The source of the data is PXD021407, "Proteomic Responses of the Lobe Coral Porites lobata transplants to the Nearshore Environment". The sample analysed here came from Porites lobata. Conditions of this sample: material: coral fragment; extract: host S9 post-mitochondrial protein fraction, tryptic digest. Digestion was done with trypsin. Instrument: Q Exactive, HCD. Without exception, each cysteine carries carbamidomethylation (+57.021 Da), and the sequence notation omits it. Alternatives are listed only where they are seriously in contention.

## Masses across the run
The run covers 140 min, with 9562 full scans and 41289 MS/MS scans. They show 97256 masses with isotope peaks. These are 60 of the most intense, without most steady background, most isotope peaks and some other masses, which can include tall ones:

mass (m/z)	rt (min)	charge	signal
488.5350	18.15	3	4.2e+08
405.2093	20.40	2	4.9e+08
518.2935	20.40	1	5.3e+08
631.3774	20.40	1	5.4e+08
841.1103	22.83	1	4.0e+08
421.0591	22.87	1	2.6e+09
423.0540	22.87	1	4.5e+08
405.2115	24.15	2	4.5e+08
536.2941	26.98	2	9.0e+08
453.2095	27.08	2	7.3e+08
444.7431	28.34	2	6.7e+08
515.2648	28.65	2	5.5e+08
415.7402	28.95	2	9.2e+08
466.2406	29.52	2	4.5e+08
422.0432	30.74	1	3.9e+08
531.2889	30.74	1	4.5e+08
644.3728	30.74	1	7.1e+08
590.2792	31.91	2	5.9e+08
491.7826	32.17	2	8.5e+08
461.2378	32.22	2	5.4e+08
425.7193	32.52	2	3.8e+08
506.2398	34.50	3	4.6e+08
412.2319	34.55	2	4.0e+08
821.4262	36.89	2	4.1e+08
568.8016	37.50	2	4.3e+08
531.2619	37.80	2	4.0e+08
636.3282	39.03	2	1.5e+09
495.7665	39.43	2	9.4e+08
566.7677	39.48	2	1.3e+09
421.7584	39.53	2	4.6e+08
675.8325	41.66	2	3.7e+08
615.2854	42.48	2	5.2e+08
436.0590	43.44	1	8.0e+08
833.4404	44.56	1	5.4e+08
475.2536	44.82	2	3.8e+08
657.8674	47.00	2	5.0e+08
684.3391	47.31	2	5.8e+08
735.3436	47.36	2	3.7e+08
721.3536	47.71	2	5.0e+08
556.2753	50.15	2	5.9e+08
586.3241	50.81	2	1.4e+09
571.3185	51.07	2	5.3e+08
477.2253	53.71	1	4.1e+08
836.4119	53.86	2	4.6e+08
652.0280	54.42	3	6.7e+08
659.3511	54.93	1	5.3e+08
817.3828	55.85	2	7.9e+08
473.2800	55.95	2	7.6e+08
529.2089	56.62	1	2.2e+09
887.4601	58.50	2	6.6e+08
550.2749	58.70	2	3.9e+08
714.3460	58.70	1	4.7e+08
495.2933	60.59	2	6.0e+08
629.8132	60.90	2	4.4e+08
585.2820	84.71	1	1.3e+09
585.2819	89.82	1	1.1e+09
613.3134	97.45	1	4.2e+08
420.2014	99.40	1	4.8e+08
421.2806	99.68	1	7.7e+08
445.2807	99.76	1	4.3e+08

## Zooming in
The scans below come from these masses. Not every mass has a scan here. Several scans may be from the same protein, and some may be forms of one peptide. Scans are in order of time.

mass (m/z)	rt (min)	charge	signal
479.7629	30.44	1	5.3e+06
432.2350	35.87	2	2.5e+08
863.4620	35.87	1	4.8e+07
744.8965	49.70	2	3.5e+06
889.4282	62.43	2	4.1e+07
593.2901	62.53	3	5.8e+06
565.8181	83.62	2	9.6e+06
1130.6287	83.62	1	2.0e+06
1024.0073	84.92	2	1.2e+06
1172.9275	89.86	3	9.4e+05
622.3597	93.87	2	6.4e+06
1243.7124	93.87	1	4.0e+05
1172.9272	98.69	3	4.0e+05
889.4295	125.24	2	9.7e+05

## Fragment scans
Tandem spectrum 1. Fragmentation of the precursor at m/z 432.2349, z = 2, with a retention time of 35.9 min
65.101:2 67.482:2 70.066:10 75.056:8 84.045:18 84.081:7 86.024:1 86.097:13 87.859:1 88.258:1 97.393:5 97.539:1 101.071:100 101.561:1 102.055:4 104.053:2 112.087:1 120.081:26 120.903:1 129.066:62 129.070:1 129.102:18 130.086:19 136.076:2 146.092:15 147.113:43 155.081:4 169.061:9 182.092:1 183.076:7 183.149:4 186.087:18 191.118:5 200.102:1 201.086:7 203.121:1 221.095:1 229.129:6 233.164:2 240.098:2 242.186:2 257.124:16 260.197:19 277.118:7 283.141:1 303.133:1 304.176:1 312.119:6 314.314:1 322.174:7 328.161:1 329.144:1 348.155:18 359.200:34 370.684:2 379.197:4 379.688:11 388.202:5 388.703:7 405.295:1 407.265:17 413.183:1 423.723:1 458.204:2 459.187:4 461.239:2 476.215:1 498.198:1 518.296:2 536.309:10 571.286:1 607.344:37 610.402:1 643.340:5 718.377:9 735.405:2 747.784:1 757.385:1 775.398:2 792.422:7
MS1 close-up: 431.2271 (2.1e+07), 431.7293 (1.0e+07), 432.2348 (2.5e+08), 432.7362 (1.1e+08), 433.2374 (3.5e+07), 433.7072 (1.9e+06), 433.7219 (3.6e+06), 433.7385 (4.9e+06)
Marked peaks:
- y1, 147.113
- y2, 260.197
- y3, 407.265
- y4, 536.309
- y5, 607.344
- y5^2, 304.176
- y6, 735.405
- y7, 792.422
- b2, 129.066
- b3, 257.124
- b4, 328.161
- y1-18, 129.102
- y1-17, 130.086
- y2-18, 242.186
- y4-18, 518.296
- y6-17, 718.377
- y6-18^2, 359.200
- y7-17, 775.398
- y7-17^2, 388.202
- b3-17, 240.098
- a2, 101.071
- a3, 229.129
- prec-17^2, 423.723
- internal-AE-18, 183.076
- internal-GQ, 186.087
- internal-QA, 200.102
- internal-AE, 201.086
- internal-EF, 277.118
- internal-QAE, 329.144
- internal-AEF, 348.155
- internal-AEFL, 461.239
- internal-QAEF, 476.215
- imm(E-18), 84.045
- imm(K-17), 84.081
- imm(L/I), 86.097
- imm(E), 102.055
- imm(F), 120.081
First choice: AGQAEFLK, 99%
From: Fructose-bisphosphate aldolase (PLOB_00017641, A0ABN8NH48)

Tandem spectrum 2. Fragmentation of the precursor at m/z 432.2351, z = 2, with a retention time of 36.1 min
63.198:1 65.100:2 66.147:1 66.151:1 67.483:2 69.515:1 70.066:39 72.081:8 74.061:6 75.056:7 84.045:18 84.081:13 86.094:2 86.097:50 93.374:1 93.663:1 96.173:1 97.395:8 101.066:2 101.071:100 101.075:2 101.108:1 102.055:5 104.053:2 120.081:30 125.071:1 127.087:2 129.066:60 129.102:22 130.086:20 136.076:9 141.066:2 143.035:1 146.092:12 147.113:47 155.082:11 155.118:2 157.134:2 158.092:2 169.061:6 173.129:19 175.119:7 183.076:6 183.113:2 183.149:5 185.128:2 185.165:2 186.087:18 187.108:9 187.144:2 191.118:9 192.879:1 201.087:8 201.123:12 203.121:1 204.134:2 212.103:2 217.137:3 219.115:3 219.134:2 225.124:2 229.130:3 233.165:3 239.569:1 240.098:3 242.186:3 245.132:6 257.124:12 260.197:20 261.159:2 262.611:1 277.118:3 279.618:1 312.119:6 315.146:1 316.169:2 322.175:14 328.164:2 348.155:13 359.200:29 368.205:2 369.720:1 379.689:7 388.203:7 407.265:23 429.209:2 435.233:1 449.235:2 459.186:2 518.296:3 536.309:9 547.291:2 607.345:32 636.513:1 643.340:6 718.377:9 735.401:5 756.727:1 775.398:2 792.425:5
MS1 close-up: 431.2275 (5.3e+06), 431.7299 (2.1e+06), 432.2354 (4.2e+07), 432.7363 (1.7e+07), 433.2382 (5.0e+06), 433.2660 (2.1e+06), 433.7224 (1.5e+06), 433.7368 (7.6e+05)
Same precursor as scan 1 and at about the same time. Shared peaks include that scan's b4, y1, y2, y3, y4, y5, y6 and y7.
Marked peaks:
- y1, 147.113
- y2, 260.197
- y3, 407.265
- y4, 536.309
- y5, 607.345
- y6, 735.401
- y6^2, 368.205
- y7, 792.425
- b2, 129.066
- b3, 257.124
- b4, 328.164
- y1-18, 129.102
- y1-17, 130.086
- y2-18, 242.186
- y4-18, 518.296
- y6-17, 718.377
- y6-18^2, 359.200
- y7-17, 775.398
- y7-17^2, 388.203
- b3-17, 240.098
- a2, 101.071
- a3, 229.130
- internal-GQ-28, 158.092
- internal-AE-18, 183.076
- internal-GQ, 186.087
- internal-AE, 201.087
- internal-FL-28, 233.165
- internal-FL, 261.159
- internal-EF, 277.118
- internal-AEF, 348.155
- imm(E-18), 84.045
- imm(K-17), 84.081
- imm(L/I), 86.097
- imm(K), 101.108
- imm(E), 102.055
- imm(F), 120.081
First choice: AGQAEFLK, 99%
From: Fructose-bisphosphate aldolase (PLOB_00017641, A0ABN8NH48)

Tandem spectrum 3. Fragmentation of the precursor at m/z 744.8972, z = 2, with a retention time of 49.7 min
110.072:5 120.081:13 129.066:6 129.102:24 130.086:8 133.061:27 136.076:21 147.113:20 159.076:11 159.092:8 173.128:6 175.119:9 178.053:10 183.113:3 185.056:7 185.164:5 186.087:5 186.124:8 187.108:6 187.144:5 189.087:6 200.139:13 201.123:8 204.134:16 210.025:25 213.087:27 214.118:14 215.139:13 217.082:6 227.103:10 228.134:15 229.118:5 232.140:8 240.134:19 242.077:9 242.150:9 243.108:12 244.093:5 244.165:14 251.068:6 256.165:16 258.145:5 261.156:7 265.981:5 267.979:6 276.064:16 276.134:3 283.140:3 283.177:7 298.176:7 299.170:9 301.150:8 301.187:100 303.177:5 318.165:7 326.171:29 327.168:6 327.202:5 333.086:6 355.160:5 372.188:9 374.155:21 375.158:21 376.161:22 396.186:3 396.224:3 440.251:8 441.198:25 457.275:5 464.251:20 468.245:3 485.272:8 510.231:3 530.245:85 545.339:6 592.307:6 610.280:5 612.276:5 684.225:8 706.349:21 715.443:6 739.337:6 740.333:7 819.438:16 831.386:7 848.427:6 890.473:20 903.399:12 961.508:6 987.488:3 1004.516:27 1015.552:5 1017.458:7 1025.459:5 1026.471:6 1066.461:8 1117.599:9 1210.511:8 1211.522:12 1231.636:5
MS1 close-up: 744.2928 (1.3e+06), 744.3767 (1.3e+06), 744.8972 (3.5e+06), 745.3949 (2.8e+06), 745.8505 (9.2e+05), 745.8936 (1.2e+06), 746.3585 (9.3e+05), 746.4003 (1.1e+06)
Marked peaks:
- y1, 147.113
- y2, 204.134
- y3, 301.187
- y4, 464.251
- y5, 592.307
- y6, 706.349
- y7, 819.438
- y8, 890.473
- y9, 1004.516
- y10, 1117.599
- y11, 1231.636
- b2, 159.076
- b3, 258.145
- b4, 372.188
- b5, 485.272
- y1-18, 129.102
- y1-17, 130.086
- y2-18, 186.124
- y2-17, 187.108
- y3-18, 283.177
- y9-17, 987.488
- b3-18, 240.134
- b4-17, 355.160
- b5-17, 468.245
- a5, 457.275
- internal-SVN-18, 283.140
- internal-LNA, 299.170
- internal-SVN, 301.150
- internal-VNL, 327.202
- imm(Y), 136.076
First choice: ASVNLNAINQYPGK, 99%
From: Fructose-bisphosphate aldolase (PLOB_00017641, A0ABN8NH48)

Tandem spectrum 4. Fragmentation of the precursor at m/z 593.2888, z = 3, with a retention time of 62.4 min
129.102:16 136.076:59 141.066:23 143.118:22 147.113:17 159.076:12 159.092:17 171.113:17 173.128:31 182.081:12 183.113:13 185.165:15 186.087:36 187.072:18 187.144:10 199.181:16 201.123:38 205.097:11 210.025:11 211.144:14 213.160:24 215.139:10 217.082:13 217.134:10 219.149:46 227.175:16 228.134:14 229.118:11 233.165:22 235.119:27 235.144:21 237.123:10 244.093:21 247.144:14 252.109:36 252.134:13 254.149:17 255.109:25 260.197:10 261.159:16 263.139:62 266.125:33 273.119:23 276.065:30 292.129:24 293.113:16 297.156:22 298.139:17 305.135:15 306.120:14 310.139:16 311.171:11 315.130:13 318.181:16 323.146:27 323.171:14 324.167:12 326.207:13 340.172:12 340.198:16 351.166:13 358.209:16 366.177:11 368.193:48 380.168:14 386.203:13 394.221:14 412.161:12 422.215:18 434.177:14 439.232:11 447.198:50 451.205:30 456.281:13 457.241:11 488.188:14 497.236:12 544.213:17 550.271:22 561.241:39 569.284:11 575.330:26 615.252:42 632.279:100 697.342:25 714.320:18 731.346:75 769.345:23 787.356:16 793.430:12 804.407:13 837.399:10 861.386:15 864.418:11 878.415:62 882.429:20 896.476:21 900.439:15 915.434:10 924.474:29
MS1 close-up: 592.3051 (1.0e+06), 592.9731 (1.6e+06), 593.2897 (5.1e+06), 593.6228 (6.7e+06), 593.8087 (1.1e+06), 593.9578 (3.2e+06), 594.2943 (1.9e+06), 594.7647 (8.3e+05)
Marked peaks:
- y1, 182.081
- y2, 310.139
- y3, 447.198
- y4, 561.241
- y5, 632.279
- y6, 731.346
- y6^2, 366.177
- y7, 878.415
- b3, 186.087
- b4, 273.119
- b5, 386.203
- b6, 457.241
- b10, 787.356
- b11, 900.439
- y2-18, 292.129
- y2-17, 293.113
- y4-17, 544.213
- y5-17, 615.252
- y6-17, 714.320
- y7-17, 861.386
- b4-18, 255.109
- b5-18, 368.193
- b6-18, 439.232
- b10-18, 769.345
- b11-18, 882.429
- a5, 358.209
- internal-GGE, 244.093
- internal-AGGE, 315.130
- internal-FVA, 318.181
- internal-ANH, 323.146
- internal-NHQ, 380.168
- internal-VANH, 422.215
- internal-ANHQ, 451.205
- imm(Y), 136.076
First choice: GGASLAGGESLFVANHQY, 99%
From: Fructose-bisphosphate aldolase (PLOB_00017641, A0ABN8NH48)

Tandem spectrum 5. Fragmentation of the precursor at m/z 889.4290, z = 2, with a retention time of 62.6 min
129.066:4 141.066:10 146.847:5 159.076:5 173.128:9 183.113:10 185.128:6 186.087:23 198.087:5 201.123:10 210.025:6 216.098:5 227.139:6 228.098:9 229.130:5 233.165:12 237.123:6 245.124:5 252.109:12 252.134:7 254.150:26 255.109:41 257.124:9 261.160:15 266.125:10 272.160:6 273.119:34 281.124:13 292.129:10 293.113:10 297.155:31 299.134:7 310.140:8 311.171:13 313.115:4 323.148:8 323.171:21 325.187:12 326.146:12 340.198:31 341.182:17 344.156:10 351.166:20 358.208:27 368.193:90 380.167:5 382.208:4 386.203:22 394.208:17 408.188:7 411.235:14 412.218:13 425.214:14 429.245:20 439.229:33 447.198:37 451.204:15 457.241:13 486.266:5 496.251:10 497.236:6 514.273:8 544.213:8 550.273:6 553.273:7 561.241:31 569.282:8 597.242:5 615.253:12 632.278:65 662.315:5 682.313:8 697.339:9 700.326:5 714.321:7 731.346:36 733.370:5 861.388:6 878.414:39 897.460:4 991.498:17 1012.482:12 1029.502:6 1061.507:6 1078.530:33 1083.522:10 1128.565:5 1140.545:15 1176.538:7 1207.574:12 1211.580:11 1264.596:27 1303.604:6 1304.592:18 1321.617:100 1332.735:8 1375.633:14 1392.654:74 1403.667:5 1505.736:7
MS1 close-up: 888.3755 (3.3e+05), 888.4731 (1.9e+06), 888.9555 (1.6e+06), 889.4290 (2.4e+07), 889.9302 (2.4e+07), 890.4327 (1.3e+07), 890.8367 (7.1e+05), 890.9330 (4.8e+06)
Same neutral mass as scan 4, at another charge and at about the same time. Shared peaks include scan 4's b5, b6, y2, y3, y4, y5, y6 and y7.
Marked peaks:
- y2, 310.140
- y3, 447.198
- y4, 561.241
- y5, 632.278
- y6, 731.346
- y7, 878.414
- y8, 991.498
- y9, 1078.530
- y10, 1207.574
- y11, 1264.596
- y12, 1321.617
- y13, 1392.654
- y14, 1505.736
- b3, 186.087
- b4, 273.119
- b5, 386.203
- b6, 457.241
- b9, 700.326
- y2-18, 292.129
- y2-17, 293.113
- y4-17, 544.213
- y5-17, 615.253
- y6-17, 714.321
- y7-17, 861.388
- y9-17, 1061.507
- y12-18, 1303.604
- y12-17, 1304.592
- y13-17, 1375.633
- b4-18, 255.109
- b5-18, 368.193
- b6-18, 439.229
- b7-18, 496.251
- b8-18, 553.273
- b9-18, 682.313
- b12-18, 1029.502
- b13-18, 1128.565
- a4, 245.124
- a5, 358.208
- a6, 429.245
- internal-GA, 129.066
- internal-AS-18, 141.066
- internal-AS, 159.076
- internal-SL-28, 173.128
- internal-SL-18, 183.113
- internal-LA, 185.128
- internal-GAS-18, 198.087
- internal-SL, 201.123
- internal-GAS, 216.098
- internal-LF-28, 233.165
- internal-NH, 252.109
- internal-ASL-18, 254.150
- internal-LF, 261.160
- internal-HQ, 266.125
- internal-ASL, 272.160
- internal-ANH, 323.148
- internal-NHQ, 380.167
- internal-ANHQ, 451.204
First choice: GGASLAGGESLFVANHQY, 99%
From: Fructose-bisphosphate aldolase (PLOB_00017641, A0ABN8NH48)

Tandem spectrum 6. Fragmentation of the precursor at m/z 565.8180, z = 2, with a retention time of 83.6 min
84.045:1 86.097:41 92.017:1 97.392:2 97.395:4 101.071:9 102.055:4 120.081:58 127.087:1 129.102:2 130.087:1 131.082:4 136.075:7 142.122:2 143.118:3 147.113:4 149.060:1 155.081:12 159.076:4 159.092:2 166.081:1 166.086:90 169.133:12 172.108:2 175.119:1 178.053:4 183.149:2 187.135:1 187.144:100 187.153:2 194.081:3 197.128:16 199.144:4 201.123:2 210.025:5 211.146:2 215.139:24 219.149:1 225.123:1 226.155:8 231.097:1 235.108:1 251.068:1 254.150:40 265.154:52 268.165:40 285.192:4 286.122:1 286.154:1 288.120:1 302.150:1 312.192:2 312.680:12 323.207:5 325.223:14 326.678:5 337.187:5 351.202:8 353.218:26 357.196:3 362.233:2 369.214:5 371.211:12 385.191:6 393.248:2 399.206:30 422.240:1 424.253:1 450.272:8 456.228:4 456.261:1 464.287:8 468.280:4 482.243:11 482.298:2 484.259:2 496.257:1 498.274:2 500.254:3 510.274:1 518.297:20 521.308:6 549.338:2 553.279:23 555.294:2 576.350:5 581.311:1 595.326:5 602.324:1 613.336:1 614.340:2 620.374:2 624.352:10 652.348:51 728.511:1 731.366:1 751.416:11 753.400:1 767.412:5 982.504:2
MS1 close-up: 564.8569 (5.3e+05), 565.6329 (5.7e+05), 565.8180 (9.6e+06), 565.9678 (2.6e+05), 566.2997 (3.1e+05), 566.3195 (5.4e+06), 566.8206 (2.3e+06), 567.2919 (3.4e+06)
Marked peaks:
- y1, 166.086
- y2, 265.154
- y5, 518.297
- b2, 215.139
- b3, 312.192
- b5, 482.298
- b6, 613.336
- b8, 767.412
- b2-18, 197.128
- b4-18, 393.248
- b5-18, 464.287
- b6-18, 595.326
- a2, 187.144
- internal-PG-28, 127.087
- internal-PG, 155.081
- internal-IP-28, 183.149
- internal-VV, 199.144
- internal-IP, 211.146
- internal-PGV, 254.150
- internal-PVA, 268.165
- internal-MPG, 286.122
- internal-VAM, 302.150
- internal-PGVV, 353.218
- internal-MPGV, 385.191
- internal-PVAM, 399.206
- internal-PVAMP, 496.257
- internal-PVAMPG, 553.279
- imm(L/I), 86.097
- imm(F), 120.081
First choice: TIPVAMPGVVF, 99%
From: Fructose-bisphosphate aldolase (PLOB_00017641, A0ABN8NH48)

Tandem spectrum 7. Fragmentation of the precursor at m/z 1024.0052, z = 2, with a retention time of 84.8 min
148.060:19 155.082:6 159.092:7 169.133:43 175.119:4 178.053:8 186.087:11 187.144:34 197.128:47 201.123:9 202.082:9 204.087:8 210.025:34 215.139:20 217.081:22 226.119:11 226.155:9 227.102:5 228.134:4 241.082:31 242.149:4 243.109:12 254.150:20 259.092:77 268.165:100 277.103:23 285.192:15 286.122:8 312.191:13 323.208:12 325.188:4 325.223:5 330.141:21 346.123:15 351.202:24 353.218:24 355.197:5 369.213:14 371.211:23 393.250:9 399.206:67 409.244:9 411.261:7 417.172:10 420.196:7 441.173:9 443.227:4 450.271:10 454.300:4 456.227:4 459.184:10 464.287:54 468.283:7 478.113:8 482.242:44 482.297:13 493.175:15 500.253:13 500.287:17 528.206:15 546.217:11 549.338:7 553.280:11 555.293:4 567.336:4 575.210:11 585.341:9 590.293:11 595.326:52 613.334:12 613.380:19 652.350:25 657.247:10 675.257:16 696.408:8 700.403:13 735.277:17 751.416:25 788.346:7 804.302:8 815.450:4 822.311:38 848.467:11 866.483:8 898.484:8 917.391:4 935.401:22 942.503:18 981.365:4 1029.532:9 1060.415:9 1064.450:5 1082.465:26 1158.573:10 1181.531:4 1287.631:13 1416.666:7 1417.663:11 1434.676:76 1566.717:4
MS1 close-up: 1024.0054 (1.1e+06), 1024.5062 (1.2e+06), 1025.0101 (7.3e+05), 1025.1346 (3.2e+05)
Relative to scan 6, this peptide measures about 916.37 Da heavier. Shared peaks include that scan's b2, b3, b5 and b6. Shifted by that mass: that scan's y1 to 1082.465 (y10 here), y2 to 1181.531 (y11 here), y5 to 1434.676 (y14 here).
Marked peaks:
- y1, 148.060
- y2, 277.103
- y4, 493.175
- y7, 735.277
- y8, 822.311
- y9, 935.401
- y10, 1082.465
- y11, 1181.531
- y14, 1434.676
- b2, 215.139
- b3, 312.191
- b4, 411.261
- b5, 482.297
- b6, 613.334
- b9, 866.483
- y2-18, 259.092
- y8-18, 804.302
- y9-18, 917.391
- y10-18, 1064.450
- y14-18, 1416.666
- b2-18, 197.128
- b4-18, 393.250
- b5-18, 464.287
- b6-18, 595.326
- b9-18, 848.467
- a2, 187.144
- a5, 454.300
- a6, 585.341
- internal-SGG, 202.082
- internal-GGQ, 243.109
- internal-PGV, 254.150
- internal-PVA, 268.165
- internal-MPG, 286.122
- internal-SGGQ, 330.141
- internal-SEE, 346.123
- internal-PGVV, 353.218
- internal-PVAM, 399.206
- internal-PGVVF, 500.287
- internal-PVAMPG, 553.280
- y14-18 isotope, 1417.663
First choice: TIPVAMPGVVFLSGGQSEEE, 99%
From: Fructose-bisphosphate aldolase (PLOB_00017641, A0ABN8NH48)

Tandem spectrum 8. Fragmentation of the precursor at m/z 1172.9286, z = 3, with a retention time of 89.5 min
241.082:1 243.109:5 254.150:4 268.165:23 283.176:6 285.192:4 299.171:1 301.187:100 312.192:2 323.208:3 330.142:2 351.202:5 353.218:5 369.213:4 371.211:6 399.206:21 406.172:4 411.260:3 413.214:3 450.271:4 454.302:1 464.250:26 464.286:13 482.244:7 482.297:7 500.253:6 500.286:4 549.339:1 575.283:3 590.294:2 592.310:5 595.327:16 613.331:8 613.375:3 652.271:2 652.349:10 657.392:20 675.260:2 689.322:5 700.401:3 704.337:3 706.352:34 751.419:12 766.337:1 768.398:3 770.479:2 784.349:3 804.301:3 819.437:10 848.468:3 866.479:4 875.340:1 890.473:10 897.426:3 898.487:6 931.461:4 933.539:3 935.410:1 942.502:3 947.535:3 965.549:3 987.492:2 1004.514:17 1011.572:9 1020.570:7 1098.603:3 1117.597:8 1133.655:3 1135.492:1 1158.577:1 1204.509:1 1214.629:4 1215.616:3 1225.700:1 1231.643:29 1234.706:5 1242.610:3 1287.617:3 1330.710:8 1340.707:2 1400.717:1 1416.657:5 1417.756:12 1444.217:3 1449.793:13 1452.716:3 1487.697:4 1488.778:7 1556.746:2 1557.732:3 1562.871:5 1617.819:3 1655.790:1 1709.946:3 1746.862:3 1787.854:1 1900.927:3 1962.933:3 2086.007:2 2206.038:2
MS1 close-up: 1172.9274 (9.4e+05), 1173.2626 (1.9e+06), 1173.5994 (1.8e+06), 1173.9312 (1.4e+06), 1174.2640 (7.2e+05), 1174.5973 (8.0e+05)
Against scan 7, this peptide measures about 1469.77 Da heavier. Shared peaks include scan 7's b3, b4, b5, b6 and b9. Moved by the same mass: that scan's y1 to 1617.819 (y15 here), y2 to 1746.862 (y16 here), y4 to 1962.933 (y18 here).
Marked peaks:
- y3, 301.187
- y4, 464.250
- y5, 592.310
- y6, 706.352
- y7, 819.437
- y8, 890.473
- y9, 1004.514
- y10, 1117.597
- y11, 1231.643
- y12, 1330.710
- y14, 1488.778
- y15, 1617.819
- y16, 1746.862
- y18, 1962.933
- y28^2, 1452.716
- b3, 312.192
- b4, 411.260
- b5, 482.297
- b6, 613.331
- b9, 866.479
- b10, 965.549
- b12, 1225.700
- y3-18, 283.176
- y5-17, 575.283
- y6-17, 689.322
- y9-17, 987.492
- y13-17, 1400.717
- y28-17^2, 1444.217
- b5-18, 464.286
- b6-18, 595.327
- b9-18, 848.468
- b10-18, 947.535
- a5, 454.302
- internal-NQ, 243.109
- internal-PGV, 254.150
- internal-PVA, 268.165
- internal-LNA, 299.171
- internal-SGGQ, 330.142
- internal-PGVV, 353.218
- internal-PVAM, 399.206
- internal-NQY, 406.172
- internal-NLNA, 413.214
- internal-PGVVF, 500.286
First choice: TIPVAMPGVVFLSGGQSEEEASVNLNAINQYPGK, 99%
From: Fructose-bisphosphate aldolase (PLOB_00017641, A0ABN8NH48)

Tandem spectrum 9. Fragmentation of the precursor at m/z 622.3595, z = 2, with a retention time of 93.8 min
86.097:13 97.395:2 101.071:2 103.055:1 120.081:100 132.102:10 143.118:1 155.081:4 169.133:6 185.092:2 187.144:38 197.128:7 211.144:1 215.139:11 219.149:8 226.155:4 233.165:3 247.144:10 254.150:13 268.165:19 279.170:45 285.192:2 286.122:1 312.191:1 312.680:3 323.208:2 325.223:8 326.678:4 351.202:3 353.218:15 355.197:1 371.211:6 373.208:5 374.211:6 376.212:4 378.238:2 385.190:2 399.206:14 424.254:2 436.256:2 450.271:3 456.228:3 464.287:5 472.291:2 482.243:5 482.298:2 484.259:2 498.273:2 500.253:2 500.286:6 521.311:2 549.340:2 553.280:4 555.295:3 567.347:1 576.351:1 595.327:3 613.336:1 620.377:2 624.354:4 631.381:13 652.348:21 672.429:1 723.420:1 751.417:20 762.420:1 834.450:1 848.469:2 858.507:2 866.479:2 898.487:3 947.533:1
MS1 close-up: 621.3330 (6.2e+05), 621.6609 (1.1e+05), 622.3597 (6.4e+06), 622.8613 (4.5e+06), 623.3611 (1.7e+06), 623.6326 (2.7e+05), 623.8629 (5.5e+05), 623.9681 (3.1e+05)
Compared with scan 6, the neutral mass is about 113.08 Da heavier. The peaks in common include that scan's b2, b3, b5 and b6. Moved by the same mass: that scan's y1 to 279.170 (y2 here), y2 to 378.238 (y3 here), y5 to 631.381 (y6 here).
Marked peaks:
- y1, 132.102
- y2, 279.170
- y3, 378.238
- y6, 631.381
- y7, 762.420
- b2, 215.139
- b3, 312.191
- b5, 482.298
- b6, 613.336
- b9, 866.479
- b2-18, 197.128
- b5-18, 464.287
- b6-18, 595.327
- b9-18, 848.469
- b10-18, 947.533
- a2, 187.144
- internal-PG, 155.081
- internal-IP, 211.144
- internal-VF-28, 219.149
- internal-VF, 247.144
- internal-PGV, 254.150
- internal-PVA, 268.165
- internal-MPG, 286.122
- internal-PGVV, 353.218
- internal-MPGV, 385.190
- internal-PVAM, 399.206
- internal-PGVVF, 500.286
- internal-PVAMPG, 553.280
- imm(L/I), 86.097
- imm(F), 120.081
First choice: TIPVAMPGVVFL, 99%
From: Fructose-bisphosphate aldolase (PLOB_00017641, A0ABN8NH48)

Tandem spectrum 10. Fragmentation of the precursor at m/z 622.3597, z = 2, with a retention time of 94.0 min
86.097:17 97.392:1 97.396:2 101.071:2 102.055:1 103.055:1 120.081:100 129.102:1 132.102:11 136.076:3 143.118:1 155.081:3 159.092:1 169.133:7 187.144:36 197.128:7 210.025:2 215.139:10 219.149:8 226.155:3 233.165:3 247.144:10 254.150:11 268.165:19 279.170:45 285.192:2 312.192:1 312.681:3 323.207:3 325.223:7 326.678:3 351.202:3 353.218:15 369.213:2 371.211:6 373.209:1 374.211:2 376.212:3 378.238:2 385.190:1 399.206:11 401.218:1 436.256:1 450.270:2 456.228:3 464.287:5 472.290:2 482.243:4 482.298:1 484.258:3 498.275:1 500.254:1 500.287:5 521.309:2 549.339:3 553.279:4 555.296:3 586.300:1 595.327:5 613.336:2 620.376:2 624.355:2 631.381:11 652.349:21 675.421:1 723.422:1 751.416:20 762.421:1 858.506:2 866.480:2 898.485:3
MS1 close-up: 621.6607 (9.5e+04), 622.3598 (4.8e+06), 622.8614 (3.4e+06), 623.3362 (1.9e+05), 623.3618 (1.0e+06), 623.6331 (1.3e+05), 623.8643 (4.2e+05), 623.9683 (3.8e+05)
The same precursor as scan 9 and at about the same time. Shared peaks include scan 9's b5, b6, b9, y1, y2, y3, y6 and y7.
Marked peaks:
- y1, 132.102
- y2, 279.170
- y3, 378.238
- y6, 631.381
- y7, 762.421
- b2, 215.139
- b3, 312.192
- b5, 482.298
- b6, 613.336
- b9, 866.480
- b2-18, 197.128
- b5-18, 464.287
- b6-18, 595.327
- a2, 187.144
- internal-PG, 155.081
- internal-VF-28, 219.149
- internal-VF, 247.144
- internal-PGV, 254.150
- internal-PVA, 268.165
- internal-PGVV, 353.218
- internal-MPGV, 385.190
- internal-PVAM, 399.206
- internal-PGVVF, 500.287
- internal-PVAMPG, 553.279
- imm(L/I), 86.097
- imm(F), 120.081
First choice: TIPVAMPGVVFL, 99%
From: Fructose-bisphosphate aldolase (PLOB_00017641, A0ABN8NH48)

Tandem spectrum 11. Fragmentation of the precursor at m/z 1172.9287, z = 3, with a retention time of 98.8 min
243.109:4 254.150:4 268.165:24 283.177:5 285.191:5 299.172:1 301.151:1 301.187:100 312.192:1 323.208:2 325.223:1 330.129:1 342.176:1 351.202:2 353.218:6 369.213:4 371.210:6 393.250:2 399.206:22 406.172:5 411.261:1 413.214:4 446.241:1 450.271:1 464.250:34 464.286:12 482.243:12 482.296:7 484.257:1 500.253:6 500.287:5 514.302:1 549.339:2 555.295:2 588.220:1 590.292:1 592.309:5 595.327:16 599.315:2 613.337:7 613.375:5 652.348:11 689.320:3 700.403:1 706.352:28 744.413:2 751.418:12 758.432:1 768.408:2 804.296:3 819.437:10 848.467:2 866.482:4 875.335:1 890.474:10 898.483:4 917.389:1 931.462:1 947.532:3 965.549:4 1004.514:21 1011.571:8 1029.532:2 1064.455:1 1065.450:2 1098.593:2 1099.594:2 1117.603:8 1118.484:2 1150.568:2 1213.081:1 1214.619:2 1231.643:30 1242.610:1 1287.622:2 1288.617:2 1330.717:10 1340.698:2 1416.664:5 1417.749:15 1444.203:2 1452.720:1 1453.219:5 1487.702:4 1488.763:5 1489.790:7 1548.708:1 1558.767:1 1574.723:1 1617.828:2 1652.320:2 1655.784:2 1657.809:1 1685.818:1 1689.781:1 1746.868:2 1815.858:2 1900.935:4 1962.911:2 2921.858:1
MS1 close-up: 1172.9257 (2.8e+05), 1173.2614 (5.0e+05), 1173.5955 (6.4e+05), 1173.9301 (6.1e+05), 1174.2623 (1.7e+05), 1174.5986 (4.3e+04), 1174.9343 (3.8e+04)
Same precursor as scan 8, but 9 min later. Shared peaks include scan 8's y8, y9, y10, y11, y12, y15, y16 and y28^2.
Marked peaks:
- y3, 301.187
- y4, 464.250
- y5, 592.309
- y6, 706.352
- y7, 819.437
- y8, 890.474
- y9, 1004.514
- y10, 1117.603
- y11, 1231.643
- y12, 1330.717
- y13, 1417.749
- y15, 1617.828
- y16, 1746.868
- y28^2, 1452.720
- b3, 312.192
- b4, 411.261
- b5, 482.296
- b6, 613.337
- b9, 866.482
- b10, 965.549
- y3-18, 283.177
- y4-18, 446.241
- y6-17, 689.320
- y11-17, 1214.619
- y28-17^2, 1444.203
- b4-18, 393.250
- b5-18, 464.286
- b6-18, 595.327
- b9-18, 848.467
- b10-18, 947.532
- internal-NQ, 243.109
- internal-PGV, 254.150
- internal-PVA, 268.165
- internal-LNA, 299.172
- internal-SVN, 301.151
- internal-EEA, 330.129
- internal-NLN, 342.176
- internal-PGVV, 353.218
- internal-PVAM, 399.206
- internal-NQY, 406.172
- internal-NLNA, 413.214
- internal-PGVVF, 500.287
- internal-PGVVFL, 613.375
First choice: TIPVAMPGVVFLSGGQSEEEASVNLNAINQYPGK, 99%
From: Fructose-bisphosphate aldolase (PLOB_00017641, A0ABN8NH48)

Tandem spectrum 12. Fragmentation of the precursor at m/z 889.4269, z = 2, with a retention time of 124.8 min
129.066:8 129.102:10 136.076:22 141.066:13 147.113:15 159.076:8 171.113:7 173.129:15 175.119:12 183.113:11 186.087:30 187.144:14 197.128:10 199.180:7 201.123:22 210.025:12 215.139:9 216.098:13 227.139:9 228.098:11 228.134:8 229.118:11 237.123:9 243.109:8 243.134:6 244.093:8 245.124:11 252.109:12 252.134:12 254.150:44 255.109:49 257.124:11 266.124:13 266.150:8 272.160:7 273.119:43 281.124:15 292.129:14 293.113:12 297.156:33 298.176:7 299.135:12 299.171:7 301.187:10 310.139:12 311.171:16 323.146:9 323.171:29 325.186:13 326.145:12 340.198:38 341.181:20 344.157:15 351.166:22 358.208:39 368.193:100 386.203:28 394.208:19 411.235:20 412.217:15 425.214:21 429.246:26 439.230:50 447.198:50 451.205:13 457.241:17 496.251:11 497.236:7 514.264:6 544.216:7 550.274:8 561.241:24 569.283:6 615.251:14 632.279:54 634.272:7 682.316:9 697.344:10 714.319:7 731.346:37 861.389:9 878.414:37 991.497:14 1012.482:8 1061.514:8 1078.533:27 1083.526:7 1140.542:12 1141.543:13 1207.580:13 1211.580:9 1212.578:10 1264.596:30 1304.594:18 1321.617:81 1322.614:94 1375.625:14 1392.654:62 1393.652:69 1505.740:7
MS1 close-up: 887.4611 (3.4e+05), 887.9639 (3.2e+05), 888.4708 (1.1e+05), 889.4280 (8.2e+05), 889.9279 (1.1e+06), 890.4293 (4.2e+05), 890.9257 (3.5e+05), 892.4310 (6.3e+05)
The same precursor as scan 5, but 62 min later. Recurring here: that scan's y7, y8, y9, y10, y11, y12, y13 and y14.
Marked peaks:
- y2, 310.139
- y3, 447.198
- y4, 561.241
- y5, 632.279
- y6, 731.346
- y7, 878.414
- y8, 991.497
- y9, 1078.533
- y10, 1207.580
- y11, 1264.596
- y12, 1321.617
- y13, 1392.654
- y14, 1505.740
- b3, 186.087
- b4, 273.119
- b5, 386.203
- b6, 457.241
- b7, 514.264
- y2-18, 292.129
- y2-17, 293.113
- y4-17, 544.216
- y5-17, 615.251
- y6-17, 714.319
- y7-17, 861.389
- y9-17, 1061.514
- y12-17, 1304.594
- y13-17, 1375.625
- b4-18, 255.109
- b5-18, 368.193
- b6-18, 439.230
- b7-18, 496.251
- b9-18, 682.316
- a4, 245.124
- a5, 358.208
- a6, 429.246
- internal-GA, 129.066
- internal-AS-18, 141.066
- internal-AS, 159.076
- internal-VA, 171.113
- internal-SL-28, 173.129
- internal-SL-18, 183.113
- internal-SL, 201.123
- internal-GAS, 216.098
- internal-GGE, 244.093
- internal-NH, 252.109
- internal-ASL-18, 254.150
- internal-HQ, 266.124
- internal-ASL, 272.160
- internal-LAGG, 299.171
- internal-ANH, 323.146
- internal-ANHQ, 451.205
- imm(Y), 136.076
- y12 isotope, 1322.614
- y13 isotope, 1393.652
First choice: GGASLAGGESLFVANHQY, 99%
From: Fructose-bisphosphate aldolase (PLOB_00017641, A0ABN8NH48)

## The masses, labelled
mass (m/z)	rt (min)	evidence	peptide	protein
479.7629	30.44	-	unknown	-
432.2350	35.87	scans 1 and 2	AGQAEFLK	Fructose-bisphosphate aldolase (A0ABN8NH48)
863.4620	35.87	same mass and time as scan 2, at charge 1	AGQAEFLK	Fructose-bisphosphate aldolase (A0ABN8NH48)
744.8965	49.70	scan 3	ASVNLNAINQYPGK	Fructose-bisphosphate aldolase (A0ABN8NH48)
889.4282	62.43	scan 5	GGASLAGGESLFVANHQY	Fructose-bisphosphate aldolase (A0ABN8NH48)
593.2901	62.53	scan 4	GGASLAGGESLFVANHQY	Fructose-bisphosphate aldolase (A0ABN8NH48)
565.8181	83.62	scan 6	TIPVAMPGVVF	Fructose-bisphosphate aldolase (A0ABN8NH48)
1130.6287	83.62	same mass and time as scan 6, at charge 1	TIPVAMPGVVF	Fructose-bisphosphate aldolase (A0ABN8NH48)
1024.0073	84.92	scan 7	TIPVAMPGVVFLSGGQSEEE	Fructose-bisphosphate aldolase (A0ABN8NH48)
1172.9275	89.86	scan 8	TIPVAMPGVVFLSGGQSEEEASVNLNAINQYPGK	Fructose-bisphosphate aldolase (A0ABN8NH48)
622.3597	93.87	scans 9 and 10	TIPVAMPGVVFL	Fructose-bisphosphate aldolase (A0ABN8NH48)
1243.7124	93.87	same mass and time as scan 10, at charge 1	TIPVAMPGVVFL	Fructose-bisphosphate aldolase (A0ABN8NH48)
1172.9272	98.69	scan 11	TIPVAMPGVVFLSGGQSEEEASVNLNAINQYPGK	Fructose-bisphosphate aldolase (A0ABN8NH48)
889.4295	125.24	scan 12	GGASLAGGESLFVANHQY	Fructose-bisphosphate aldolase (A0ABN8NH48)

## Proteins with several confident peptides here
- Scans 1, 2, 3, 4, 5, 6, 7, 8, 9, 10, 11 and 12: 7 peptides of Fructose-bisphosphate aldolase (PLOB_00017641, A0ABN8NH48). These scans cover residues 257-290, 320-327 and 342-359 of its 359 residues.